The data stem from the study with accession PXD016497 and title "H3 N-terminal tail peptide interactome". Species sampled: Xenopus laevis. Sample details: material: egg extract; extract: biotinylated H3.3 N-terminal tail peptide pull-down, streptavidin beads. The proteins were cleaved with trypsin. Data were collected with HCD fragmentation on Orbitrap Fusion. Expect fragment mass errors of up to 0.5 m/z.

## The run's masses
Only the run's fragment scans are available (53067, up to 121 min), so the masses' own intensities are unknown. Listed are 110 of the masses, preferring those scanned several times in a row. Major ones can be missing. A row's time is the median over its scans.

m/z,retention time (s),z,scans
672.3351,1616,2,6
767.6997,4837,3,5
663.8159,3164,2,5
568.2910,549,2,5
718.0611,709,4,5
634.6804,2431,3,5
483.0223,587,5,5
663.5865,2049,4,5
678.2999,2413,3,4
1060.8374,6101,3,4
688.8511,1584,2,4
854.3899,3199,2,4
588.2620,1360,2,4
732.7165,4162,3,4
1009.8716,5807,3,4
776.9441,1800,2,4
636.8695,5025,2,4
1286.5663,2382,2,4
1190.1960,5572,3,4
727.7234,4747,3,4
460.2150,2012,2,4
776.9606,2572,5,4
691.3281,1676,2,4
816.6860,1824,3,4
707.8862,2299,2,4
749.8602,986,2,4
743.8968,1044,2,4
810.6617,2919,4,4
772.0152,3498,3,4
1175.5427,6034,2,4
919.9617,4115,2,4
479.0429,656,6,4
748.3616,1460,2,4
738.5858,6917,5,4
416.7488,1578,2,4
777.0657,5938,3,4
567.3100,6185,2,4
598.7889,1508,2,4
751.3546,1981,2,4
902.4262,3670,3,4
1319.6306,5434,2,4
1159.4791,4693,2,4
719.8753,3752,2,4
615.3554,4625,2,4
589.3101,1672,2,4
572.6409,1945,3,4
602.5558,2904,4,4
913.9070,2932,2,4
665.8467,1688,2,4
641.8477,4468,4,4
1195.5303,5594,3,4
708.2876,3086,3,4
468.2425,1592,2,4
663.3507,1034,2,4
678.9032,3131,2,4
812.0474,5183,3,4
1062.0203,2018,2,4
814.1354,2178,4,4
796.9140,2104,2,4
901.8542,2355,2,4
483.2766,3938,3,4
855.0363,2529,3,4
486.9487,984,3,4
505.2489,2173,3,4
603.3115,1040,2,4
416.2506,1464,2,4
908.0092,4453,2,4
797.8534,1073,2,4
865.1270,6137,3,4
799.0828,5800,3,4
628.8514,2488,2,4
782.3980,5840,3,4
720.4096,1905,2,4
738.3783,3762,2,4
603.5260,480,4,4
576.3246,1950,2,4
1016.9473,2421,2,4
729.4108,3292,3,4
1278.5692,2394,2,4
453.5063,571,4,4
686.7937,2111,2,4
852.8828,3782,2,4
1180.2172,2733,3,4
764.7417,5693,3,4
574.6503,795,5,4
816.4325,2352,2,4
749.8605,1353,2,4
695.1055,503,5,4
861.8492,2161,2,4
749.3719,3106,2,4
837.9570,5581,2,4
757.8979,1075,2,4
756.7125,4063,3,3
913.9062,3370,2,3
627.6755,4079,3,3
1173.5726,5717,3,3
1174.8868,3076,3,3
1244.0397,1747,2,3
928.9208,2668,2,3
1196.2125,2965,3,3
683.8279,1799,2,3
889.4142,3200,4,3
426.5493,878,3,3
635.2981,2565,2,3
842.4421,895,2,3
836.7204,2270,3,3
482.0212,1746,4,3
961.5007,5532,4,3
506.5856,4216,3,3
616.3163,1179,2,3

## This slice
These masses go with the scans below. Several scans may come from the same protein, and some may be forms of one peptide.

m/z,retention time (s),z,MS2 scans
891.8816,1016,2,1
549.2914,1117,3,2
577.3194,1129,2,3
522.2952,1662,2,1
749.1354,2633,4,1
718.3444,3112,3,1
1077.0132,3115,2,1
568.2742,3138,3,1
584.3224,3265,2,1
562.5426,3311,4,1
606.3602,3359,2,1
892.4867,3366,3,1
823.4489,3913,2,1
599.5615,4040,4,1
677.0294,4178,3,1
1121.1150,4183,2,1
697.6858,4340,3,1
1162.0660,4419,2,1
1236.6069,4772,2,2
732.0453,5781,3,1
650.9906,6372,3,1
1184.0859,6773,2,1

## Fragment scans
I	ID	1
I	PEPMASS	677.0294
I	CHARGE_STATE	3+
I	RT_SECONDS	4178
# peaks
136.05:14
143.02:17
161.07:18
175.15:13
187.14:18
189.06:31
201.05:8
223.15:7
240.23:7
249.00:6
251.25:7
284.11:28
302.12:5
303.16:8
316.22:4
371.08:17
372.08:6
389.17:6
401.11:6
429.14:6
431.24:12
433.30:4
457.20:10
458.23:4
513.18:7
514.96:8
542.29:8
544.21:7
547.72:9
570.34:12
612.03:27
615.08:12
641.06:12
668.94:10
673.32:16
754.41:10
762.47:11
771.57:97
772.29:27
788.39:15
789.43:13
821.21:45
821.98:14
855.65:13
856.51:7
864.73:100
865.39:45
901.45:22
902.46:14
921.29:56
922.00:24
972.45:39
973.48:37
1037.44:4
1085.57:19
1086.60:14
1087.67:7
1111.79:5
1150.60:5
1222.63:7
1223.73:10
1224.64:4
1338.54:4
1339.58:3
Best match: STLSVGFDHLALDEIKQR, probability 0.99
Protein: Glyoxylate reductase/hydroxypyruvate reductase (LOC398508, Q6NTT1)
Peak assignments: 161.07 = a2 | 175.15 = y1 | 189.06 = b2 | 284.11 = b3-18 | 302.12 = b3 | 303.16 = y2 | 371.08 = b4-18 | 372.08 = b4-18 13C | 389.17 = b4 | 431.24 = y3 | 544.21 = y4 | 547.72 = y14^3+ | 612.03 = y10^2+ | 673.32 = y5 | 762.47 = y13-18^2+ | 771.57 = y13^2+ | 788.39 = y6 | 821.21 = y14^2+ | 864.73 = y15^2+ | 901.45 = y7 | 902.46 = y7 13C | 921.29 = y16^2+ | 972.45 = y8 | 1085.57 = y9 | 1086.60 = y9 13C | 1222.63 = y10 | 1338.54 = b13-18 | 1339.58 = b13-18 13C

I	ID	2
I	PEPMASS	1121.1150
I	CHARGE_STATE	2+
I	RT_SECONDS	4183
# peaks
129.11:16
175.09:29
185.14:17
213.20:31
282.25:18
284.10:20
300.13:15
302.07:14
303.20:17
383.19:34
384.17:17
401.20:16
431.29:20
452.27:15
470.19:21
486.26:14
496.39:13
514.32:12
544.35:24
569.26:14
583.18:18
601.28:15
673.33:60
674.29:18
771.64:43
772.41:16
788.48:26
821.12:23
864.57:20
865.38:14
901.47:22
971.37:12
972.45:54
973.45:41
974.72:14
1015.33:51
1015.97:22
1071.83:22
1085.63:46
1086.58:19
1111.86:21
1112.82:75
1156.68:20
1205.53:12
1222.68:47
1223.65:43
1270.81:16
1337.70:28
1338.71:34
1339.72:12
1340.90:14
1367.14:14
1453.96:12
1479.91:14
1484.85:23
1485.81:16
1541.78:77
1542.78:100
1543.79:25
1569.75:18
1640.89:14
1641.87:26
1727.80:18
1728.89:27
Relative to scan 1, this peptide measures about 212.15 Da heavier. The peaks in common include that scan's y6, y7, y8, y9, y10, y13^2+, y14^2+ and y15^2+. Shifted by that mass: that scan's b2 to 401.20 (b4 here), b3 to 514.32 (b5 here), b4 to 601.28 (b6 here).
Best match: VISTLSVGFDHLALDEIKQR, probability 0.99
Protein: Glyoxylate reductase/hydroxypyruvate reductase (LOC398508, Q6NTT1)
Peak assignments: 175.09 = y1 | 185.14 = a2 | 213.20 = b2 | 282.25 = b3-18 | 300.13 = b3 | 303.20 = y2 | 383.19 = b4-18 | 401.20 = b4 | 431.29 = y3 | 486.26 = a5 | 496.39 = b5-18 | 514.32 = b5 | 544.35 = y4 | 601.28 = b6 | 673.33 = y5 | 674.29 = y5 13C | 771.64 = y13^2+ | 788.48 = y6 | 821.12 = y14^2+ | 864.57 = y15^2+ | 901.47 = y7 | 972.45 = y8 | 973.45 = y8 13C | 1015.33 = y18^2+ | 1071.83 = y19^2+ | 1085.63 = y9 | 1086.58 = y9 13C | 1156.68 = b11 | 1222.68 = y10 | 1223.65 = y10 13C | 1337.70 = y11 | 1484.85 = y12 | 1485.81 = y12 13C | 1541.78 = y13 | 1640.89 = y14 | 1727.80 = y15

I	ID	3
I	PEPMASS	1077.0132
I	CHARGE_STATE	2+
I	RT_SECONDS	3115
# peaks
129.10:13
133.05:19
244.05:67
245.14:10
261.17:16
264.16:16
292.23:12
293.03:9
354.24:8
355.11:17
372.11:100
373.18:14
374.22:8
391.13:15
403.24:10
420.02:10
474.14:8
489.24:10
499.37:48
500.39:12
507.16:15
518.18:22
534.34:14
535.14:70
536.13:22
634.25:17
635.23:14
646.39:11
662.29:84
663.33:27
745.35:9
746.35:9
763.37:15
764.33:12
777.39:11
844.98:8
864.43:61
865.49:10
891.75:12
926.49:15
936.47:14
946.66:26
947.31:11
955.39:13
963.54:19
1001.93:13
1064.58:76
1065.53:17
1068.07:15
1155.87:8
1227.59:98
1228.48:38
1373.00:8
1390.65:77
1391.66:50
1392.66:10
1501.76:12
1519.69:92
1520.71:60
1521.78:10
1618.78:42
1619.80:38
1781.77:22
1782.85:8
Best match: DQQYVEYYTVSDYPVRK, probability 0.99
Protein: Zona pellucida sperm-binding protein 4 (LOC108707913, A0A1L8HCZ2)
Peak assignments: 129.10 = y1-18 | 244.05 = b2 | 354.24 = b3-18 | 355.11 = b3-17 | 372.11 = b3 | 373.18 = b3 13C | 499.37 = y4 | 500.39 = y4 13C | 507.16 = a4 | 518.18 = b4-17 | 535.14 = b4 | 536.13 = b4 13C | 634.25 = b5 | 662.29 = y5 | 663.33 = y5 13C | 745.35 = b6-18 | 763.37 = b6 | 777.39 = y6 | 864.43 = y7 | 865.49 = y7 13C | 891.75 = y14^2+ | 926.49 = b7 | 946.66 = y15-18^2+ | 955.39 = y15^2+ | 963.54 = y8 | 1064.58 = y9 | 1065.53 = y9 13C | 1068.07 = parent-18^2+ | 1227.59 = y10 | 1228.48 = y10 13C | 1390.65 = y11 | 1391.66 = y11 13C | 1501.76 = y12-18 | 1519.69 = y12 | 1520.71 = y12 13C | 1618.78 = y13 | 1619.80 = y13 13C | 1781.77 = y14 | 1782.85 = y14 13C

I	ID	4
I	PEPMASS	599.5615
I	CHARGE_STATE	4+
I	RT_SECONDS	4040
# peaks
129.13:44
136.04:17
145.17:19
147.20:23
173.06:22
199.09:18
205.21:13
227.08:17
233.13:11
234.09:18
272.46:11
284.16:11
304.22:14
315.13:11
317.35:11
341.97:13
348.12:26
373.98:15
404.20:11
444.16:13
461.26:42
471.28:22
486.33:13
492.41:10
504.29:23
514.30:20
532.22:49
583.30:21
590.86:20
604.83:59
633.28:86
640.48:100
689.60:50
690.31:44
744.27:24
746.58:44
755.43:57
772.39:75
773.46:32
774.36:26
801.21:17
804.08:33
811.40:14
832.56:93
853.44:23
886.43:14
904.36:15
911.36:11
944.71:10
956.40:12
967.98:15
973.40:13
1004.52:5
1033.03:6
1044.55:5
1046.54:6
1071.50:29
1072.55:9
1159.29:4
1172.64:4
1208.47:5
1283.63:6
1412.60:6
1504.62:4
Best match: DTRPSSENLAHAVIDGVTALNSK, probability 0.99
Protein: Phosphoacetylglucosamine mutase (pgm3.L, A0A8J0VDC1)
Peak assignments: 129.13 = y1-18 | 147.20 = y1 | 199.09 = b2-18 | 234.09 = y2 | 317.35 = y6^2+ | 348.12 = y3 | 444.16 = b8^2+ or y4-17 | 461.26 = y4 | 514.30 = y5-18 | 532.22 = y5 | 604.83 = b11^2+ | 633.28 = y6 | 640.48 = b12^2+ | 690.31 = b13^2+ | 746.58 = b14^2+ | 772.39 = y8-17 | 773.46 = y8-17 13C | 804.08 = b15^2+ | 832.56 = b16^2+ | 886.43 = y9-18 | 904.36 = y9 | 967.98 = b19^2+ | 1071.50 = b10 | 1072.55 = b10 13C | 1208.47 = b11

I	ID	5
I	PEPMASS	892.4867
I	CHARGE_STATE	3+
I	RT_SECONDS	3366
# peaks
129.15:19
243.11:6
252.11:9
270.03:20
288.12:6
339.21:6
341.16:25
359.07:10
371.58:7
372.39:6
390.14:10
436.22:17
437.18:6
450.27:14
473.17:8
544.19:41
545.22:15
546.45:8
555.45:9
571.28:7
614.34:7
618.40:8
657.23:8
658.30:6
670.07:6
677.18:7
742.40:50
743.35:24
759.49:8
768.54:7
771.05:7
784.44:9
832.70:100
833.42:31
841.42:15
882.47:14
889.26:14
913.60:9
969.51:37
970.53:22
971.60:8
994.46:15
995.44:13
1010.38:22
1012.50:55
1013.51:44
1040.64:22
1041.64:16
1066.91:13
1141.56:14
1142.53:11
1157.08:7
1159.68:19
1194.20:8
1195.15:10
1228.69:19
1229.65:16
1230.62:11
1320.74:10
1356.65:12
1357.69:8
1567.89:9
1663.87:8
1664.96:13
Best match: (ac)-ASSANALNKLPPIQSTAGAVPVRNEK, probability 0.99
Protein: Mfap1-prov protein (mfap1.L, Q7ZY03)
Peak assignments: 129.15 = y1-18 | 270.03 = b3-18 | 288.12 = b3 | 341.16 = b4-18 | 359.07 = b4 | 371.58 = y6^2+ | 390.14 = y3 | 450.27 = b9^2+ | 473.17 = b5 | 544.19 = b6 | 545.22 = b6 13C | 555.45 = b11^2+ or y16^3+ | 571.28 = y11^2+ | 657.23 = b7 | 670.07 = y13-18^2+ | 742.40 = y6 | 832.70 = y16^2+ | 841.42 = y7 | 882.47 = b18^2+ or b9-17 | 889.26 = y17^2+ | 969.51 = y9 | 970.53 = y9 13C | 994.46 = b10-18 | 1010.38 = y19^2+ | 1012.50 = b10 | 1013.51 = b10 13C | 1040.64 = y10 | 1041.64 = y10 13C | 1066.91 = y20^2+ | 1141.56 = y11 | 1142.53 = y11 13C | 1195.15 = y23^2+ | 1228.69 = y12 | 1229.65 = y12 13C | 1356.65 = y13 | 1357.69 = y13 13C | 1663.87 = y16

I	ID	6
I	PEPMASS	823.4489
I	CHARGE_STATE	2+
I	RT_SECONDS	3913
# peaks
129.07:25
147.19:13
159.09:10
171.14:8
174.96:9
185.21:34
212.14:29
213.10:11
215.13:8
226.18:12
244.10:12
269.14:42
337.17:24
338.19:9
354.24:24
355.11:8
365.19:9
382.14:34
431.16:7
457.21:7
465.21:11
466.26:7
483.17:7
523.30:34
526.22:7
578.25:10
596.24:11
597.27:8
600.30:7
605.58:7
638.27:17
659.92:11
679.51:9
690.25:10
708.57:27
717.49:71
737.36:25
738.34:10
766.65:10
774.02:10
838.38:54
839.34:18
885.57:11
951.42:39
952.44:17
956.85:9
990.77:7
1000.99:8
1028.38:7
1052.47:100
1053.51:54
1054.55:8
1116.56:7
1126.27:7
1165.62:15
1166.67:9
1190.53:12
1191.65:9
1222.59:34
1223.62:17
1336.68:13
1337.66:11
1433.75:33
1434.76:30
Best match: IVPNGITLTVDYQGR, probability 0.99
Protein: Heterogeneous nuclear ribonucleoprotein H3 isoform X1 (hnrnph3.S, A0A1L8FER8)
Peak assignments: 174.96 = y1 | 185.21 = a2 | 213.10 = b2 | 215.13 = y2-17 | 523.30 = y4 | 638.27 = y5 | 659.92 = y12-18^2+ | 717.49 = y13^2+ | 737.36 = y6 | 738.34 = y6 13C | 838.38 = y7 | 839.34 = y7 13C | 951.42 = y8 | 952.44 = y8 13C | 990.77 = b10-18 | 1052.47 = y9 | 1053.51 = y9 13C | 1165.62 = y10 | 1166.67 = y10 13C | 1222.59 = y11 | 1223.62 = y11 13C | 1336.68 = y12 | 1337.66 = y12 13C | 1433.75 = y13 | 1434.76 = y13 13C

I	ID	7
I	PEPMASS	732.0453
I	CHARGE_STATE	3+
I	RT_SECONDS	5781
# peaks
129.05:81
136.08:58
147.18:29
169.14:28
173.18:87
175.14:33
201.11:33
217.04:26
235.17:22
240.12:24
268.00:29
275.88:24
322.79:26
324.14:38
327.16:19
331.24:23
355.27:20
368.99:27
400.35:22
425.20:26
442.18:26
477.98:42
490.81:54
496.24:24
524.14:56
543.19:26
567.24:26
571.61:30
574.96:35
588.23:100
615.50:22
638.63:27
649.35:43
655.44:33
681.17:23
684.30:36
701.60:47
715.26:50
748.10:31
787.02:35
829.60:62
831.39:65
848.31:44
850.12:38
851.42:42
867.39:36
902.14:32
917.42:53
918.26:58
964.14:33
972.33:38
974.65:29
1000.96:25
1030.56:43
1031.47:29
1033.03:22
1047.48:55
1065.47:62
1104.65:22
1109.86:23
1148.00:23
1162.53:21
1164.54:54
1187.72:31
Best match: DSRTDFELTVLSELPSAVSK, probability 0.99
Protein: Uncharacterized protein LOC108707872 (LOC108707872, A0A8J0UC80)
Peak assignments: 129.05 = y1-18 | 147.18 = y1 | 175.14 = a2 | 217.04 = y2-17 | 331.24 = a3 | 442.18 = b4-18 | 588.23 = y6 | 701.60 = y7 | 851.42 = b7 | 917.42 = y9 | 1030.56 = y10 | 1031.47 = y10 13C | 1047.48 = b9-18 | 1065.47 = b9 | 1164.54 = b10

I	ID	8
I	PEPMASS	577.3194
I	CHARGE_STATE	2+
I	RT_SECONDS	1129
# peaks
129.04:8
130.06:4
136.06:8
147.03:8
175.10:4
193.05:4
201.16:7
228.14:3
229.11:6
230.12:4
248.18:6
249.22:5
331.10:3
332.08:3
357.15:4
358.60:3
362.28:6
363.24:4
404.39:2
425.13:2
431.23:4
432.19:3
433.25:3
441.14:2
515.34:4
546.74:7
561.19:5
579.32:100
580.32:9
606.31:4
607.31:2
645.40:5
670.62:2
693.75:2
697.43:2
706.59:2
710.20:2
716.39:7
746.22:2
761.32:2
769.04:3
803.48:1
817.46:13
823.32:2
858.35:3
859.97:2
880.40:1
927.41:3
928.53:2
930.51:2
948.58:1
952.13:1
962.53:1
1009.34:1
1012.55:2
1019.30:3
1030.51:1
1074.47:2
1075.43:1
Best match: unassigned

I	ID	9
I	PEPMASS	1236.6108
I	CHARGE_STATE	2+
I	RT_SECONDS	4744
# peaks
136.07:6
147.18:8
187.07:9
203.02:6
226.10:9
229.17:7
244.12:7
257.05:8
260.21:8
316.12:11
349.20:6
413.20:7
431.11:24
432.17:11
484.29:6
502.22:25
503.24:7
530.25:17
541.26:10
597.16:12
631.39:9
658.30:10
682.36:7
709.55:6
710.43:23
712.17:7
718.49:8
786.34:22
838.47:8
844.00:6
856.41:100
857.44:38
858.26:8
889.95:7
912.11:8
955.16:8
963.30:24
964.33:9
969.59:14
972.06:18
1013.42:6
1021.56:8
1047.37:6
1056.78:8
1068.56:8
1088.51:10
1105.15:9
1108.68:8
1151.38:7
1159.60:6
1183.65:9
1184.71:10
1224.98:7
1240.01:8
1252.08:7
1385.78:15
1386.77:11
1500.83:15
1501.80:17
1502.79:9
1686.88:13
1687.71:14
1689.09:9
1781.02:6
Best match: SDLDVQQWDSDDVIPKEELLK, probability 0.99
Protein: Glyoxylate reductase/hydroxypyruvate reductase (LOC398508, Q6NTT1)
Peak assignments: 147.18 = y1 | 203.02 = b2 | 260.21 = y2 | 316.12 = b3 | 413.20 = b4-18 | 431.11 = b4 | 484.29 = y4-18 | 502.22 = y4 or a5 | 530.25 = b5 | 631.39 = y5 | 658.30 = b6 | 786.34 = b7 | 838.47 = y7-18 | 844.00 = y14^2+ | 856.41 = y7 | 857.44 = y7 13C | 969.59 = y8 | 972.06 = y16^2+ | 1021.56 = y17^2+ | 1068.56 = y9 | 1183.65 = y10 | 1385.78 = y12 | 1386.77 = y12 13C | 1500.83 = y13 | 1501.80 = y13 13C | 1686.88 = y14 | 1687.71 = y14 13C

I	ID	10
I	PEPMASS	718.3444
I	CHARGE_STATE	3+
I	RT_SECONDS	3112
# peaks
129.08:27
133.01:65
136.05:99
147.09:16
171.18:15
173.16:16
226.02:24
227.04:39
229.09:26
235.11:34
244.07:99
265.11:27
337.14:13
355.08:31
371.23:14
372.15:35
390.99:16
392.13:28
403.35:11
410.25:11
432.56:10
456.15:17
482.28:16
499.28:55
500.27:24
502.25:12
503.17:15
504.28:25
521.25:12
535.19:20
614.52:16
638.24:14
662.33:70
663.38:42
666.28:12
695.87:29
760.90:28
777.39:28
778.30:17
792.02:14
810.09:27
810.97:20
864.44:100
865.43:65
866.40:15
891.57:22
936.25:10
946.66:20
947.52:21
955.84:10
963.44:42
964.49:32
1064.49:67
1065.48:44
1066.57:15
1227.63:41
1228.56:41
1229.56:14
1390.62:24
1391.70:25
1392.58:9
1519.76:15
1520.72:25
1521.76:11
Same neutral mass as scan 3, in a different charge state and at about the same time. Recurring here: scan 3's y7, y8, y9, y10, y11, y12, y14^2+ and y15^2+.
Best match: DQQYVEYYTVSDYPVRK, probability 0.99
Protein: Zona pellucida sperm-binding protein 4 (LOC108707913, A0A1L8HCZ2)
Peak assignments: 129.08 = y1-18 | 136.05 = Y immonium | 147.09 = y1 | 226.02 = b2-18 | 227.04 = b2-17 | 244.07 = b2 | 355.08 = b3-17 | 372.15 = b3 | 410.25 = y10^3+ | 482.28 = y8^2+ or y4-17 | 499.28 = y4 | 500.27 = y4 13C | 535.19 = b4 | 614.52 = y10^2+ | 662.33 = y5 | 695.87 = y11^2+ | 777.39 = y6 | 778.30 = y6 13C | 810.09 = y13^2+ | 864.44 = y7 | 865.43 = y7 13C | 891.57 = y14^2+ | 955.84 = y15^2+ | 963.44 = y8 | 964.49 = y8 13C | 1064.49 = y9 | 1065.48 = y9 13C | 1227.63 = y10 | 1390.62 = y11 | 1391.70 = y11 13C | 1519.76 = y12

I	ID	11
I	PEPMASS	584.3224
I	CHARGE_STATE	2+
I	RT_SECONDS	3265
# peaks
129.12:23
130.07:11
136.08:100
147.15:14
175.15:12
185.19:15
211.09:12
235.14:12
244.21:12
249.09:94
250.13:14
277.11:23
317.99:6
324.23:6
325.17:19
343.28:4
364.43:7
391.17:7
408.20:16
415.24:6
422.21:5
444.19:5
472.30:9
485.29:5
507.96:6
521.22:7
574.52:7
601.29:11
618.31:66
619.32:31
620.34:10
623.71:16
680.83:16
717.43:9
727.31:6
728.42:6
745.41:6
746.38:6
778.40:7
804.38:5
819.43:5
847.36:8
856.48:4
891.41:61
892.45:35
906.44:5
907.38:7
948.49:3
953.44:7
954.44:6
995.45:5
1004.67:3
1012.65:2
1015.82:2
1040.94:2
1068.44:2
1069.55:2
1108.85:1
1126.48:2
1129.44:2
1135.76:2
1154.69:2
Best match: YISSVPLNFK, probability 0.99
Protein: Uncharacterized protein LOC108707872 (LOC108707872, A0A8J0UC80)
Peak assignments: 129.12 = y1-18 | 147.15 = y1 | 249.09 = a2 | 277.11 = b2 | 391.17 = y3-17 | 408.20 = y3 | 521.22 = y4 | 601.29 = y5-17 | 618.31 = y5 | 619.32 = y5 13C | 717.43 = y6 | 804.38 = y7 | 856.48 = b8-18 | 891.41 = y8 | 892.45 = y8 13C

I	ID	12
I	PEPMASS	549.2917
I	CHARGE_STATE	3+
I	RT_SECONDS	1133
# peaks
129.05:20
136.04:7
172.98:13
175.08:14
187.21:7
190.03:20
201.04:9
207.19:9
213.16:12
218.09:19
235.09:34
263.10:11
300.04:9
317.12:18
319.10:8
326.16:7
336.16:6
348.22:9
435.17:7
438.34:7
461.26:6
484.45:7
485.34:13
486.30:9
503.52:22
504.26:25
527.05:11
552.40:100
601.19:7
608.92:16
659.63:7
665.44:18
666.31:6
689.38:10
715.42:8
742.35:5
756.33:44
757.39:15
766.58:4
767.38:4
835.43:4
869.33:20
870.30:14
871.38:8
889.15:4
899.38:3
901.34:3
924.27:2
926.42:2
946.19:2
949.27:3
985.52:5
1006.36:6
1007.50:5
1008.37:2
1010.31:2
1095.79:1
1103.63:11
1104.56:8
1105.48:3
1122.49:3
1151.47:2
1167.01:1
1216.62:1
Best match: NCVILPHIGSATHGAR, probability 0.99
Protein: Glyoxylate reductase/hydroxypyruvate reductase (LOC398508, Q6NTT1)
Peak assignments: 175.08 = y1 | 190.03 = a2 | 201.04 = b2-17 | 218.09 = b2 | 300.04 = b3-17 | 317.12 = b3 | 336.16 = y10^3+ | 435.17 = y9^2+ | 504.26 = y10^2+ | 552.40 = y11^2+ | 608.92 = y12^2+ | 665.44 = y13^2+ | 756.33 = y8 | 757.39 = y8 13C | 766.58 = y15^2+ | 869.33 = y9 | 870.30 = y9 13C | 1006.36 = y10 | 1007.50 = y10 13C | 1103.63 = y11 | 1104.56 = y11 13C | 1216.62 = y12

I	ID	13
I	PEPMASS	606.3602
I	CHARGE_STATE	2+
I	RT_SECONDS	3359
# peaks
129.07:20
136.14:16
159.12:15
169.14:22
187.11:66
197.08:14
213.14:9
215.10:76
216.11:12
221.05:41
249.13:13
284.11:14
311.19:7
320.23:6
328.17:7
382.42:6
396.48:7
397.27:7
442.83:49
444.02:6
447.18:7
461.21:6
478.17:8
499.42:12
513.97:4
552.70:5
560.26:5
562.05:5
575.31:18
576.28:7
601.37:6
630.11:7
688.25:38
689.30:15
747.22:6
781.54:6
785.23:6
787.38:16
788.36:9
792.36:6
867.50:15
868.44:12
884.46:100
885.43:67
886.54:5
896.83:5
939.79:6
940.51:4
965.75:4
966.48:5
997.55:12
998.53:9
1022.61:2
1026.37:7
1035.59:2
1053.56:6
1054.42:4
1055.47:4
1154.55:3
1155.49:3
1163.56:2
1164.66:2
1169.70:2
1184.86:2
Best match: TLLPVLNTNAR, probability 0.99
Protein: Uncharacterized protein LOC108707872 (LOC108707872, A0A8J0UC80)
Peak assignments: 187.11 = a2 | 197.08 = b2-18 | 215.10 = b2 | 311.19 = b3-17 | 328.17 = b3 | 442.83 = y8^2+ | 461.21 = y4 | 499.42 = y9^2+ | 575.31 = y5 | 576.28 = y5 13C | 688.25 = y6 | 689.30 = y6 13C | 787.38 = y7 | 788.36 = y7 13C | 867.50 = y8-17 | 884.46 = y8 | 885.43 = y8 13C | 966.48 = b9 | 997.55 = y9 | 998.53 = y9 13C

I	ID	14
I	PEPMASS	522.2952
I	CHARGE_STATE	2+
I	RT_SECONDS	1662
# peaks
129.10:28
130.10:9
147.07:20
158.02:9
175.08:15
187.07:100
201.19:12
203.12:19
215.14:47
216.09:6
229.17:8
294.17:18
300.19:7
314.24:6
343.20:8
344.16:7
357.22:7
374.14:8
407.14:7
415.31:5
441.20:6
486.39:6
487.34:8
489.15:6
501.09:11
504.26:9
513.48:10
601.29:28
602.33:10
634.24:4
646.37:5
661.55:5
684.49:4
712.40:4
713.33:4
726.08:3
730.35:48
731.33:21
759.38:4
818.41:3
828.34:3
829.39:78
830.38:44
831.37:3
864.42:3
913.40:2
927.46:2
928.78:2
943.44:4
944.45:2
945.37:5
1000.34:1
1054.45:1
Best match: TLVENLQAR, probability 0.99
Protein: LOC100037132 protein (ecpas.L, A2RV60)
Peak assignments: 158.02 = y1-17 | 175.08 = y1 | 187.07 = a2 | 215.14 = b2 | 229.17 = y2-17 | 314.24 = b3 | 374.14 = y3 | 487.34 = y4 | 513.48 = parent-18^2+ | 601.29 = y5 | 602.33 = y5 13C | 712.40 = y6-18 | 730.35 = y6 | 731.33 = y6 13C | 829.39 = y7 | 830.38 = y7 13C

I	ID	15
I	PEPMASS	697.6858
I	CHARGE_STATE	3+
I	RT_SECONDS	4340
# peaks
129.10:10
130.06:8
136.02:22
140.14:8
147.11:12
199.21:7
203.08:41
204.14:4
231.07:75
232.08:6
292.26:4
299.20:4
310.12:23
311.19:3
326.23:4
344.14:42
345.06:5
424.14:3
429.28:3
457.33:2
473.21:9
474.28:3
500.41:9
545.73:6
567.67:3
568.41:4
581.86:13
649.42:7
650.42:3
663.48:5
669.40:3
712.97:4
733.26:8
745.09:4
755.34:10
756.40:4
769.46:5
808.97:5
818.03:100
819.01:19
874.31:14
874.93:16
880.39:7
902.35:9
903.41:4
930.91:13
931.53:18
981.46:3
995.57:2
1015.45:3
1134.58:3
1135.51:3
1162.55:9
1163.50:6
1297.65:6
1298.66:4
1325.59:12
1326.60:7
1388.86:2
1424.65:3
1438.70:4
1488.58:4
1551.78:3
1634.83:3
Best match: TELLPLSGREDFPYYYK, probability 0.99
Protein: Zona pellucida sperm-binding protein 4 (LOC108707913, A0A1L8HCZ2)
Peak assignments: 129.10 = y1-18 | 136.02 = Y immonium | 147.11 = y1 | 203.08 = a2 | 231.07 = b2 | 310.12 = y2 | 326.23 = b3-18 | 344.14 = b3 | 429.28 = a4 | 457.33 = b4 | 473.21 = y3 | 474.28 = y3 13C | 649.42 = b6-18 | 650.42 = b6-18 13C | 669.40 = y10^2+ | 712.97 = y11^2+ | 733.26 = y5 | 769.46 = y12^2+ | 808.97 = y13-18^2+ | 818.03 = y13^2+ | 874.93 = y14^2+ | 880.39 = y6 | 930.91 = y15^2+ | 1424.65 = y11 | 1438.70 = b13-17 | 1634.83 = y13

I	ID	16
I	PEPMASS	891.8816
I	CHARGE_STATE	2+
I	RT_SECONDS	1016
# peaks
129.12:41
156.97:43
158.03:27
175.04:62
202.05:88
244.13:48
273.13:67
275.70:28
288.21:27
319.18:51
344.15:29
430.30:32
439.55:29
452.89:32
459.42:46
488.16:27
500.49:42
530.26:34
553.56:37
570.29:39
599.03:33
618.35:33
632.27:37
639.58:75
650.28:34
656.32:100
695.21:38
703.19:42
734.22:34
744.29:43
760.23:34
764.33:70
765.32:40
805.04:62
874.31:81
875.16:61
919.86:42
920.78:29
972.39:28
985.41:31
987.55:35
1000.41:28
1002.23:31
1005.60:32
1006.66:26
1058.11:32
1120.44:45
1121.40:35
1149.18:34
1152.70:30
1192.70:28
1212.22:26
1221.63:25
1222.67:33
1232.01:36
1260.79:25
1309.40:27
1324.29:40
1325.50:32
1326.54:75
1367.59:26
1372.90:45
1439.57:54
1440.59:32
Best match: SNAADCTDLQDTTQSGR, probability 0.99
Protein: Uncharacterized protein LOC108707872 (LOC108707872, A0A8J0UC80)
Peak assignments: 175.04 = y1 | 202.05 = b2 | 273.13 = b3 | 319.18 = y3 | 344.15 = b4 | 760.23 = b8-18 | 764.33 = y7 | 765.32 = y7 13C | 1005.60 = y9 | 1120.44 = y10 | 1121.40 = y10 13C | 1221.63 = y11 | 1439.57 = y13 | 1440.59 = y13 13C

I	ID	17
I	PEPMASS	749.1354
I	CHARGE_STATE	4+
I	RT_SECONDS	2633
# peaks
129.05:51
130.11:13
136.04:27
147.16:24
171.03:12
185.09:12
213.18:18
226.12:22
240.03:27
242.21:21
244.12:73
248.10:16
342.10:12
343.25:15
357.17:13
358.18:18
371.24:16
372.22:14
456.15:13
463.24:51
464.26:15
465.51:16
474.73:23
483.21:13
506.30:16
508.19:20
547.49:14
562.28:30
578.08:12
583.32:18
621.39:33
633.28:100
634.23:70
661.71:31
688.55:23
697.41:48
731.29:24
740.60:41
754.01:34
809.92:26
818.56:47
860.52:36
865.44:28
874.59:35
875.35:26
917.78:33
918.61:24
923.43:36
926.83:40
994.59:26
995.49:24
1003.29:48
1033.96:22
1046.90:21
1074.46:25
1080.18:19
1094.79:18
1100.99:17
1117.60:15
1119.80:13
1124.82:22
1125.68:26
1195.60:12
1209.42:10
Best match: EKHILPSSNSGNELQLEQENIAVSQTK, probability 0.99
Protein: Uncharacterized protein LOC108707872 (LOC108707872, A0A8J0UC80)
Peak assignments: 129.05 = y1-18 | 147.16 = y1 | 240.03 = b2-18 | 248.10 = y2 | 358.18 = y3-18 | 463.24 = y4 | 464.26 = y4 13C | 465.51 = b13^3+ | 508.19 = b4 | 547.49 = b10^2+ | 562.28 = y5 | 621.39 = b5 | 633.28 = y6 | 688.55 = b13-18^2+ | 697.41 = b13^2+ | 754.01 = b14^2+ | 860.52 = y8 | 865.44 = y15^2+ or b16-18^2+ | 874.59 = b16^2+ | 1003.29 = b18^2+ | 1117.60 = y10 | 1124.82 = b20^2+

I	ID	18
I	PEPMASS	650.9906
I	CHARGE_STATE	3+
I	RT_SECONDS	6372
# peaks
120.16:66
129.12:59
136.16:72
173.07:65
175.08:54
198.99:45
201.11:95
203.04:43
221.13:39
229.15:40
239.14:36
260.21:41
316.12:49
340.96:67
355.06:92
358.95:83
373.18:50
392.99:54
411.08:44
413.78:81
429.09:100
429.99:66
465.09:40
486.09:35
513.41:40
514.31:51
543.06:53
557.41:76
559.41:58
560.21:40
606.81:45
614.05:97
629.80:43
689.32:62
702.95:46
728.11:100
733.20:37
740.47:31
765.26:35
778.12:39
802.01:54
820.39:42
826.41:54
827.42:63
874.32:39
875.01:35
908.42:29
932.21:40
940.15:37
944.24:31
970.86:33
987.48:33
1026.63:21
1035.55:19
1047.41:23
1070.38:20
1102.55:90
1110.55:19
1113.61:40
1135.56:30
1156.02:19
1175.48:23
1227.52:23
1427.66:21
Best match: SDFFDLLSSLHLEGQSR, probability 0.99
Protein: Transcription elongation regulator 1 (LOC108713258, A0A8J1MTI0)
Peak assignments: 120.16 = F immonium | 175.08 = y1 or a2 | 203.04 = b2 | 557.41 = y10^2+ | 614.05 = y11^2+ | 689.32 = y6 | 728.11 = y13^2+ | 826.41 = y7 | 875.01 = y15^2+ | 1026.63 = y9 | 1113.61 = y10

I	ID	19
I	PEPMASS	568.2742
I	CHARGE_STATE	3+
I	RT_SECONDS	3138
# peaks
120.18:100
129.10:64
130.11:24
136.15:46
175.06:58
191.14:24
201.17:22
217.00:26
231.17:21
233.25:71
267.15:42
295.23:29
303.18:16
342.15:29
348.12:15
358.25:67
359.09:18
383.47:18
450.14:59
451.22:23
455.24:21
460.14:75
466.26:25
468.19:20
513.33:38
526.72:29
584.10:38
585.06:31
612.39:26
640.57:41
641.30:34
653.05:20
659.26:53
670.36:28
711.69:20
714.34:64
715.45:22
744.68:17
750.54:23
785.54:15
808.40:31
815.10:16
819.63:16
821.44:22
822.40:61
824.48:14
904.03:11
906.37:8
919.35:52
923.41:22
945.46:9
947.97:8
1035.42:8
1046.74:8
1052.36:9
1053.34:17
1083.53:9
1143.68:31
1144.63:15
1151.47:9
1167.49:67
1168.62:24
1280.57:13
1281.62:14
Best match: GAFFLDEDENVYKR, probability 0.99
Protein: Mfap1-prov protein (mfap1.L, Q7ZY03)
Peak assignments: 120.18 = F immonium | 129.10 = b2 | 136.15 = Y immonium | 175.06 = y1 | 303.18 = y2 | 466.26 = y3 | 526.72 = y8^2+ | 584.10 = y9^2+ | 640.57 = y10^2+ | 714.34 = y11^2+ | 808.40 = y6 | 906.37 = y7-17 | 923.41 = y7 | 1035.42 = y8-17 | 1052.36 = y8 | 1167.49 = y9 | 1168.62 = y9 13C | 1280.57 = y10

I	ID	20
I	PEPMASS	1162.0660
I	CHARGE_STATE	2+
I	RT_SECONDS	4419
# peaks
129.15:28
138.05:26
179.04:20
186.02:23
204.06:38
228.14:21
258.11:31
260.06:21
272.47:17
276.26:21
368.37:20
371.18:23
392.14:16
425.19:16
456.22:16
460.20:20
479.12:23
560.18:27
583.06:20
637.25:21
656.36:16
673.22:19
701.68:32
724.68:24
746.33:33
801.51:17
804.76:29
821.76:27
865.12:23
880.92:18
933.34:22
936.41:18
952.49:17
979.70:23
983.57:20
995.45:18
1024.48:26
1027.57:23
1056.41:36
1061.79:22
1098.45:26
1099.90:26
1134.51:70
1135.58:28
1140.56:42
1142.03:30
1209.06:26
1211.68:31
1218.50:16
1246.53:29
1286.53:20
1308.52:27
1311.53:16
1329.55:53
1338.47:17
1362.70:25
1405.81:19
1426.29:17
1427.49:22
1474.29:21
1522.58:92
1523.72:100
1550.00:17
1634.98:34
Best match: SSIGNTIQPSQAATFMNDAIEK, probability 0.90
Protein: U4/U6 small nuclear ribonucleoprotein Prp3 (prpf3.S, A0A8J1LLJ6)
Peak assignments: 129.15 = y1-18 | 258.11 = y2-18 | 260.06 = a3 | 276.26 = y2 | 371.18 = y3-18 | 460.20 = y4 | 560.18 = b6 | 656.36 = b7-17 | 673.22 = b7 | 801.51 = b8 | 1338.47 = y12 or b14-18 | 1522.58 = y14 | 1523.72 = y14 13C | 1634.98 = b16

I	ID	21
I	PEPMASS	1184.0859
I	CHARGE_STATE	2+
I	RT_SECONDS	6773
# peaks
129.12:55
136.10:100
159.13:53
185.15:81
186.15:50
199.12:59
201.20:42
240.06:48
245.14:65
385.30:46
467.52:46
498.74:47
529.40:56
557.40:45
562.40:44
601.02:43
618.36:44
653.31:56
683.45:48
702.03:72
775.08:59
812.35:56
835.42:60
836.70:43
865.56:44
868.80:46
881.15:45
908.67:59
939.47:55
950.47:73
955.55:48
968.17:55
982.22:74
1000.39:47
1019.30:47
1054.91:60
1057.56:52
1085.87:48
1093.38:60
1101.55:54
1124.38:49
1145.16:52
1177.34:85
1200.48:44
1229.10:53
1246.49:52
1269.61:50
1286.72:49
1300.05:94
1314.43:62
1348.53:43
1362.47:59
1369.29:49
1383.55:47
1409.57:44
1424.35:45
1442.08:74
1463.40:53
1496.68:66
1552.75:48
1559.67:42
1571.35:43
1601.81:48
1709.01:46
Best match: none found

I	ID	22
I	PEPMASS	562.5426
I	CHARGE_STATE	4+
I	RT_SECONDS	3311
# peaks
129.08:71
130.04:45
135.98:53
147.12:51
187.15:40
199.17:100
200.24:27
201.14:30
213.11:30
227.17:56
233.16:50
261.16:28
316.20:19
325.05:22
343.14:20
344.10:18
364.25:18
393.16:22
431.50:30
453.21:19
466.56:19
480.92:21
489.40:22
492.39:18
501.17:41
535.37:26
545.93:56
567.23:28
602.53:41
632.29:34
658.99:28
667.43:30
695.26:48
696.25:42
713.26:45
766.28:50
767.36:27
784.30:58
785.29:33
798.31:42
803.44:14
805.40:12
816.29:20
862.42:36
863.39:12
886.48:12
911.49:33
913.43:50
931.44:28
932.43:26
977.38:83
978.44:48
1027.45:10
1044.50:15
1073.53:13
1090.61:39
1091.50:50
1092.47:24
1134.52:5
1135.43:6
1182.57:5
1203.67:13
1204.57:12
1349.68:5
Best match: EGRPSGEAFIILDTEEDLKK, probability 0.99
Protein: a variant or close relative of Heterogeneous nuclear ribonucleoprotein H3 isoform X1 (hnrnph3.S, A0A1L8FER8)
Peak assignments: 129.08 = y1-18 | 147.12 = y1 | 187.15 = b2 | 325.05 = b3-18 | 343.14 = b3 | 393.16 = b8^2+ | 489.40 = y8^2+ | 545.93 = y9^2+ | 567.23 = b6-17 | 602.53 = y10^2+ | 632.29 = y5 | 658.99 = y11^2+ | 695.26 = b7-18 | 713.26 = b7 | 766.28 = b8-18 | 767.36 = b8-18 13C | 784.30 = b8 | 785.29 = b8 13C | 862.42 = y7 | 863.39 = y7 13C | 931.44 = b9 | 977.38 = y8 | 978.44 = y8 13C | 1027.45 = b10-17 | 1044.50 = b10 | 1073.53 = y9-17 | 1090.61 = y9 | 1203.67 = y10 | 1204.57 = y10 13C

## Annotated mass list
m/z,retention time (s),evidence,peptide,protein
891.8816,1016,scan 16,SNAADCTDLQDTTQSGR,Uncharacterized protein LOC108707872 (A0A8J0UC80)
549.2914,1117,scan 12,NCVILPHIGSATHGAR,Glyoxylate reductase/hydroxypyruvate reductase (Q6NTT1)
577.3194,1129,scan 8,unknown,-
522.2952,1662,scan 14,TLVENLQAR,ecpas.L
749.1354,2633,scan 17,EKHILPSSNSGNELQLEQENIAVSQTK,Uncharacterized protein LOC108707872 (A0A8J0UC80)
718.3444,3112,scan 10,DQQYVEYYTVSDYPVRK,Zona pellucida sperm-binding protein 4 (A0A1L8HCZ2)
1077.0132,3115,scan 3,DQQYVEYYTVSDYPVRK,Zona pellucida sperm-binding protein 4 (A0A1L8HCZ2)
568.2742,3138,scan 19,GAFFLDEDENVYKR,mfap1.L
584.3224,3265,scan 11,YISSVPLNFK,Uncharacterized protein LOC108707872 (A0A8J0UC80)
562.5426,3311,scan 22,EGRPSGEAFIILDTEEDLKK,a variant or close relative of hnrnph3.S
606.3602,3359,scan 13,TLLPVLNTNAR,Uncharacterized protein LOC108707872 (A0A8J0UC80)
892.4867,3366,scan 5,(ac)-ASSANALNKLPPIQSTAGAVPVRNEK,mfap1.L
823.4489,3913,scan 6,IVPNGITLTVDYQGR,hnrnph3.S
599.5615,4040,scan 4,DTRPSSENLAHAVIDGVTALNSK,pgm3.L
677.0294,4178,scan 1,STLSVGFDHLALDEIKQR,Glyoxylate reductase/hydroxypyruvate reductase (Q6NTT1)
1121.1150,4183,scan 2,VISTLSVGFDHLALDEIKQR,Glyoxylate reductase/hydroxypyruvate reductase (Q6NTT1)
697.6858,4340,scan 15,TELLPLSGREDFPYYYK,Zona pellucida sperm-binding protein 4 (A0A1L8HCZ2)
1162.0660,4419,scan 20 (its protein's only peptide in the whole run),SSIGNTIQPSQAATFMNDAIEK,prpf3.S (rests on one peptide)
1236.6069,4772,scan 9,SDLDVQQWDSDDVIPKEELLK,Glyoxylate reductase/hydroxypyruvate reductase (Q6NTT1)
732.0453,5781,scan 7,DSRTDFELTVLSELPSAVSK,Uncharacterized protein LOC108707872 (A0A8J0UC80)
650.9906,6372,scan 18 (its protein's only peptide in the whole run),SDFFDLLSSLHLEGQSR,Transcription elongation regulator 1 (A0A8J1MTI0) (rests on one peptide)
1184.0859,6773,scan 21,unknown,-

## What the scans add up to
- Scans 1, 2, 9 and 12: 4 peptides of Glyoxylate reductase/hydroxypyruvate reductase (LOC398508, Q6NTT1). These scans cover residues 42-62, 92-111 and 302-317 of its 343 residues.
- Scans 3, 10 and 15: 2 peptides of Zona pellucida sperm-binding protein 4 (LOC108707913, A0A1L8HCZ2). These scans cover residues 353-369 and 426-442 of its 567 residues.
- Scans 5 and 19: 2 peptides of Mfap1-prov protein (mfap1.L, Q7ZY03). These scans cover residues 2-27 and 347-360 of its 441 residues.
- Scans 6 and 22: 2 peptides of Heterogeneous nuclear ribonucleoprotein H3 isoform X1 (hnrnph3.S, A0A1L8FER8) or of its close relatives.
- Scans 7, 11, 13, 16 and 17: 5 peptides of Uncharacterized protein LOC108707872 (LOC108707872, A0A8J0UC80). These scans cover residues 271-297, 1412-1428, 1431-1450, 1791-1800 and 2320-2330 of its 4909 residues.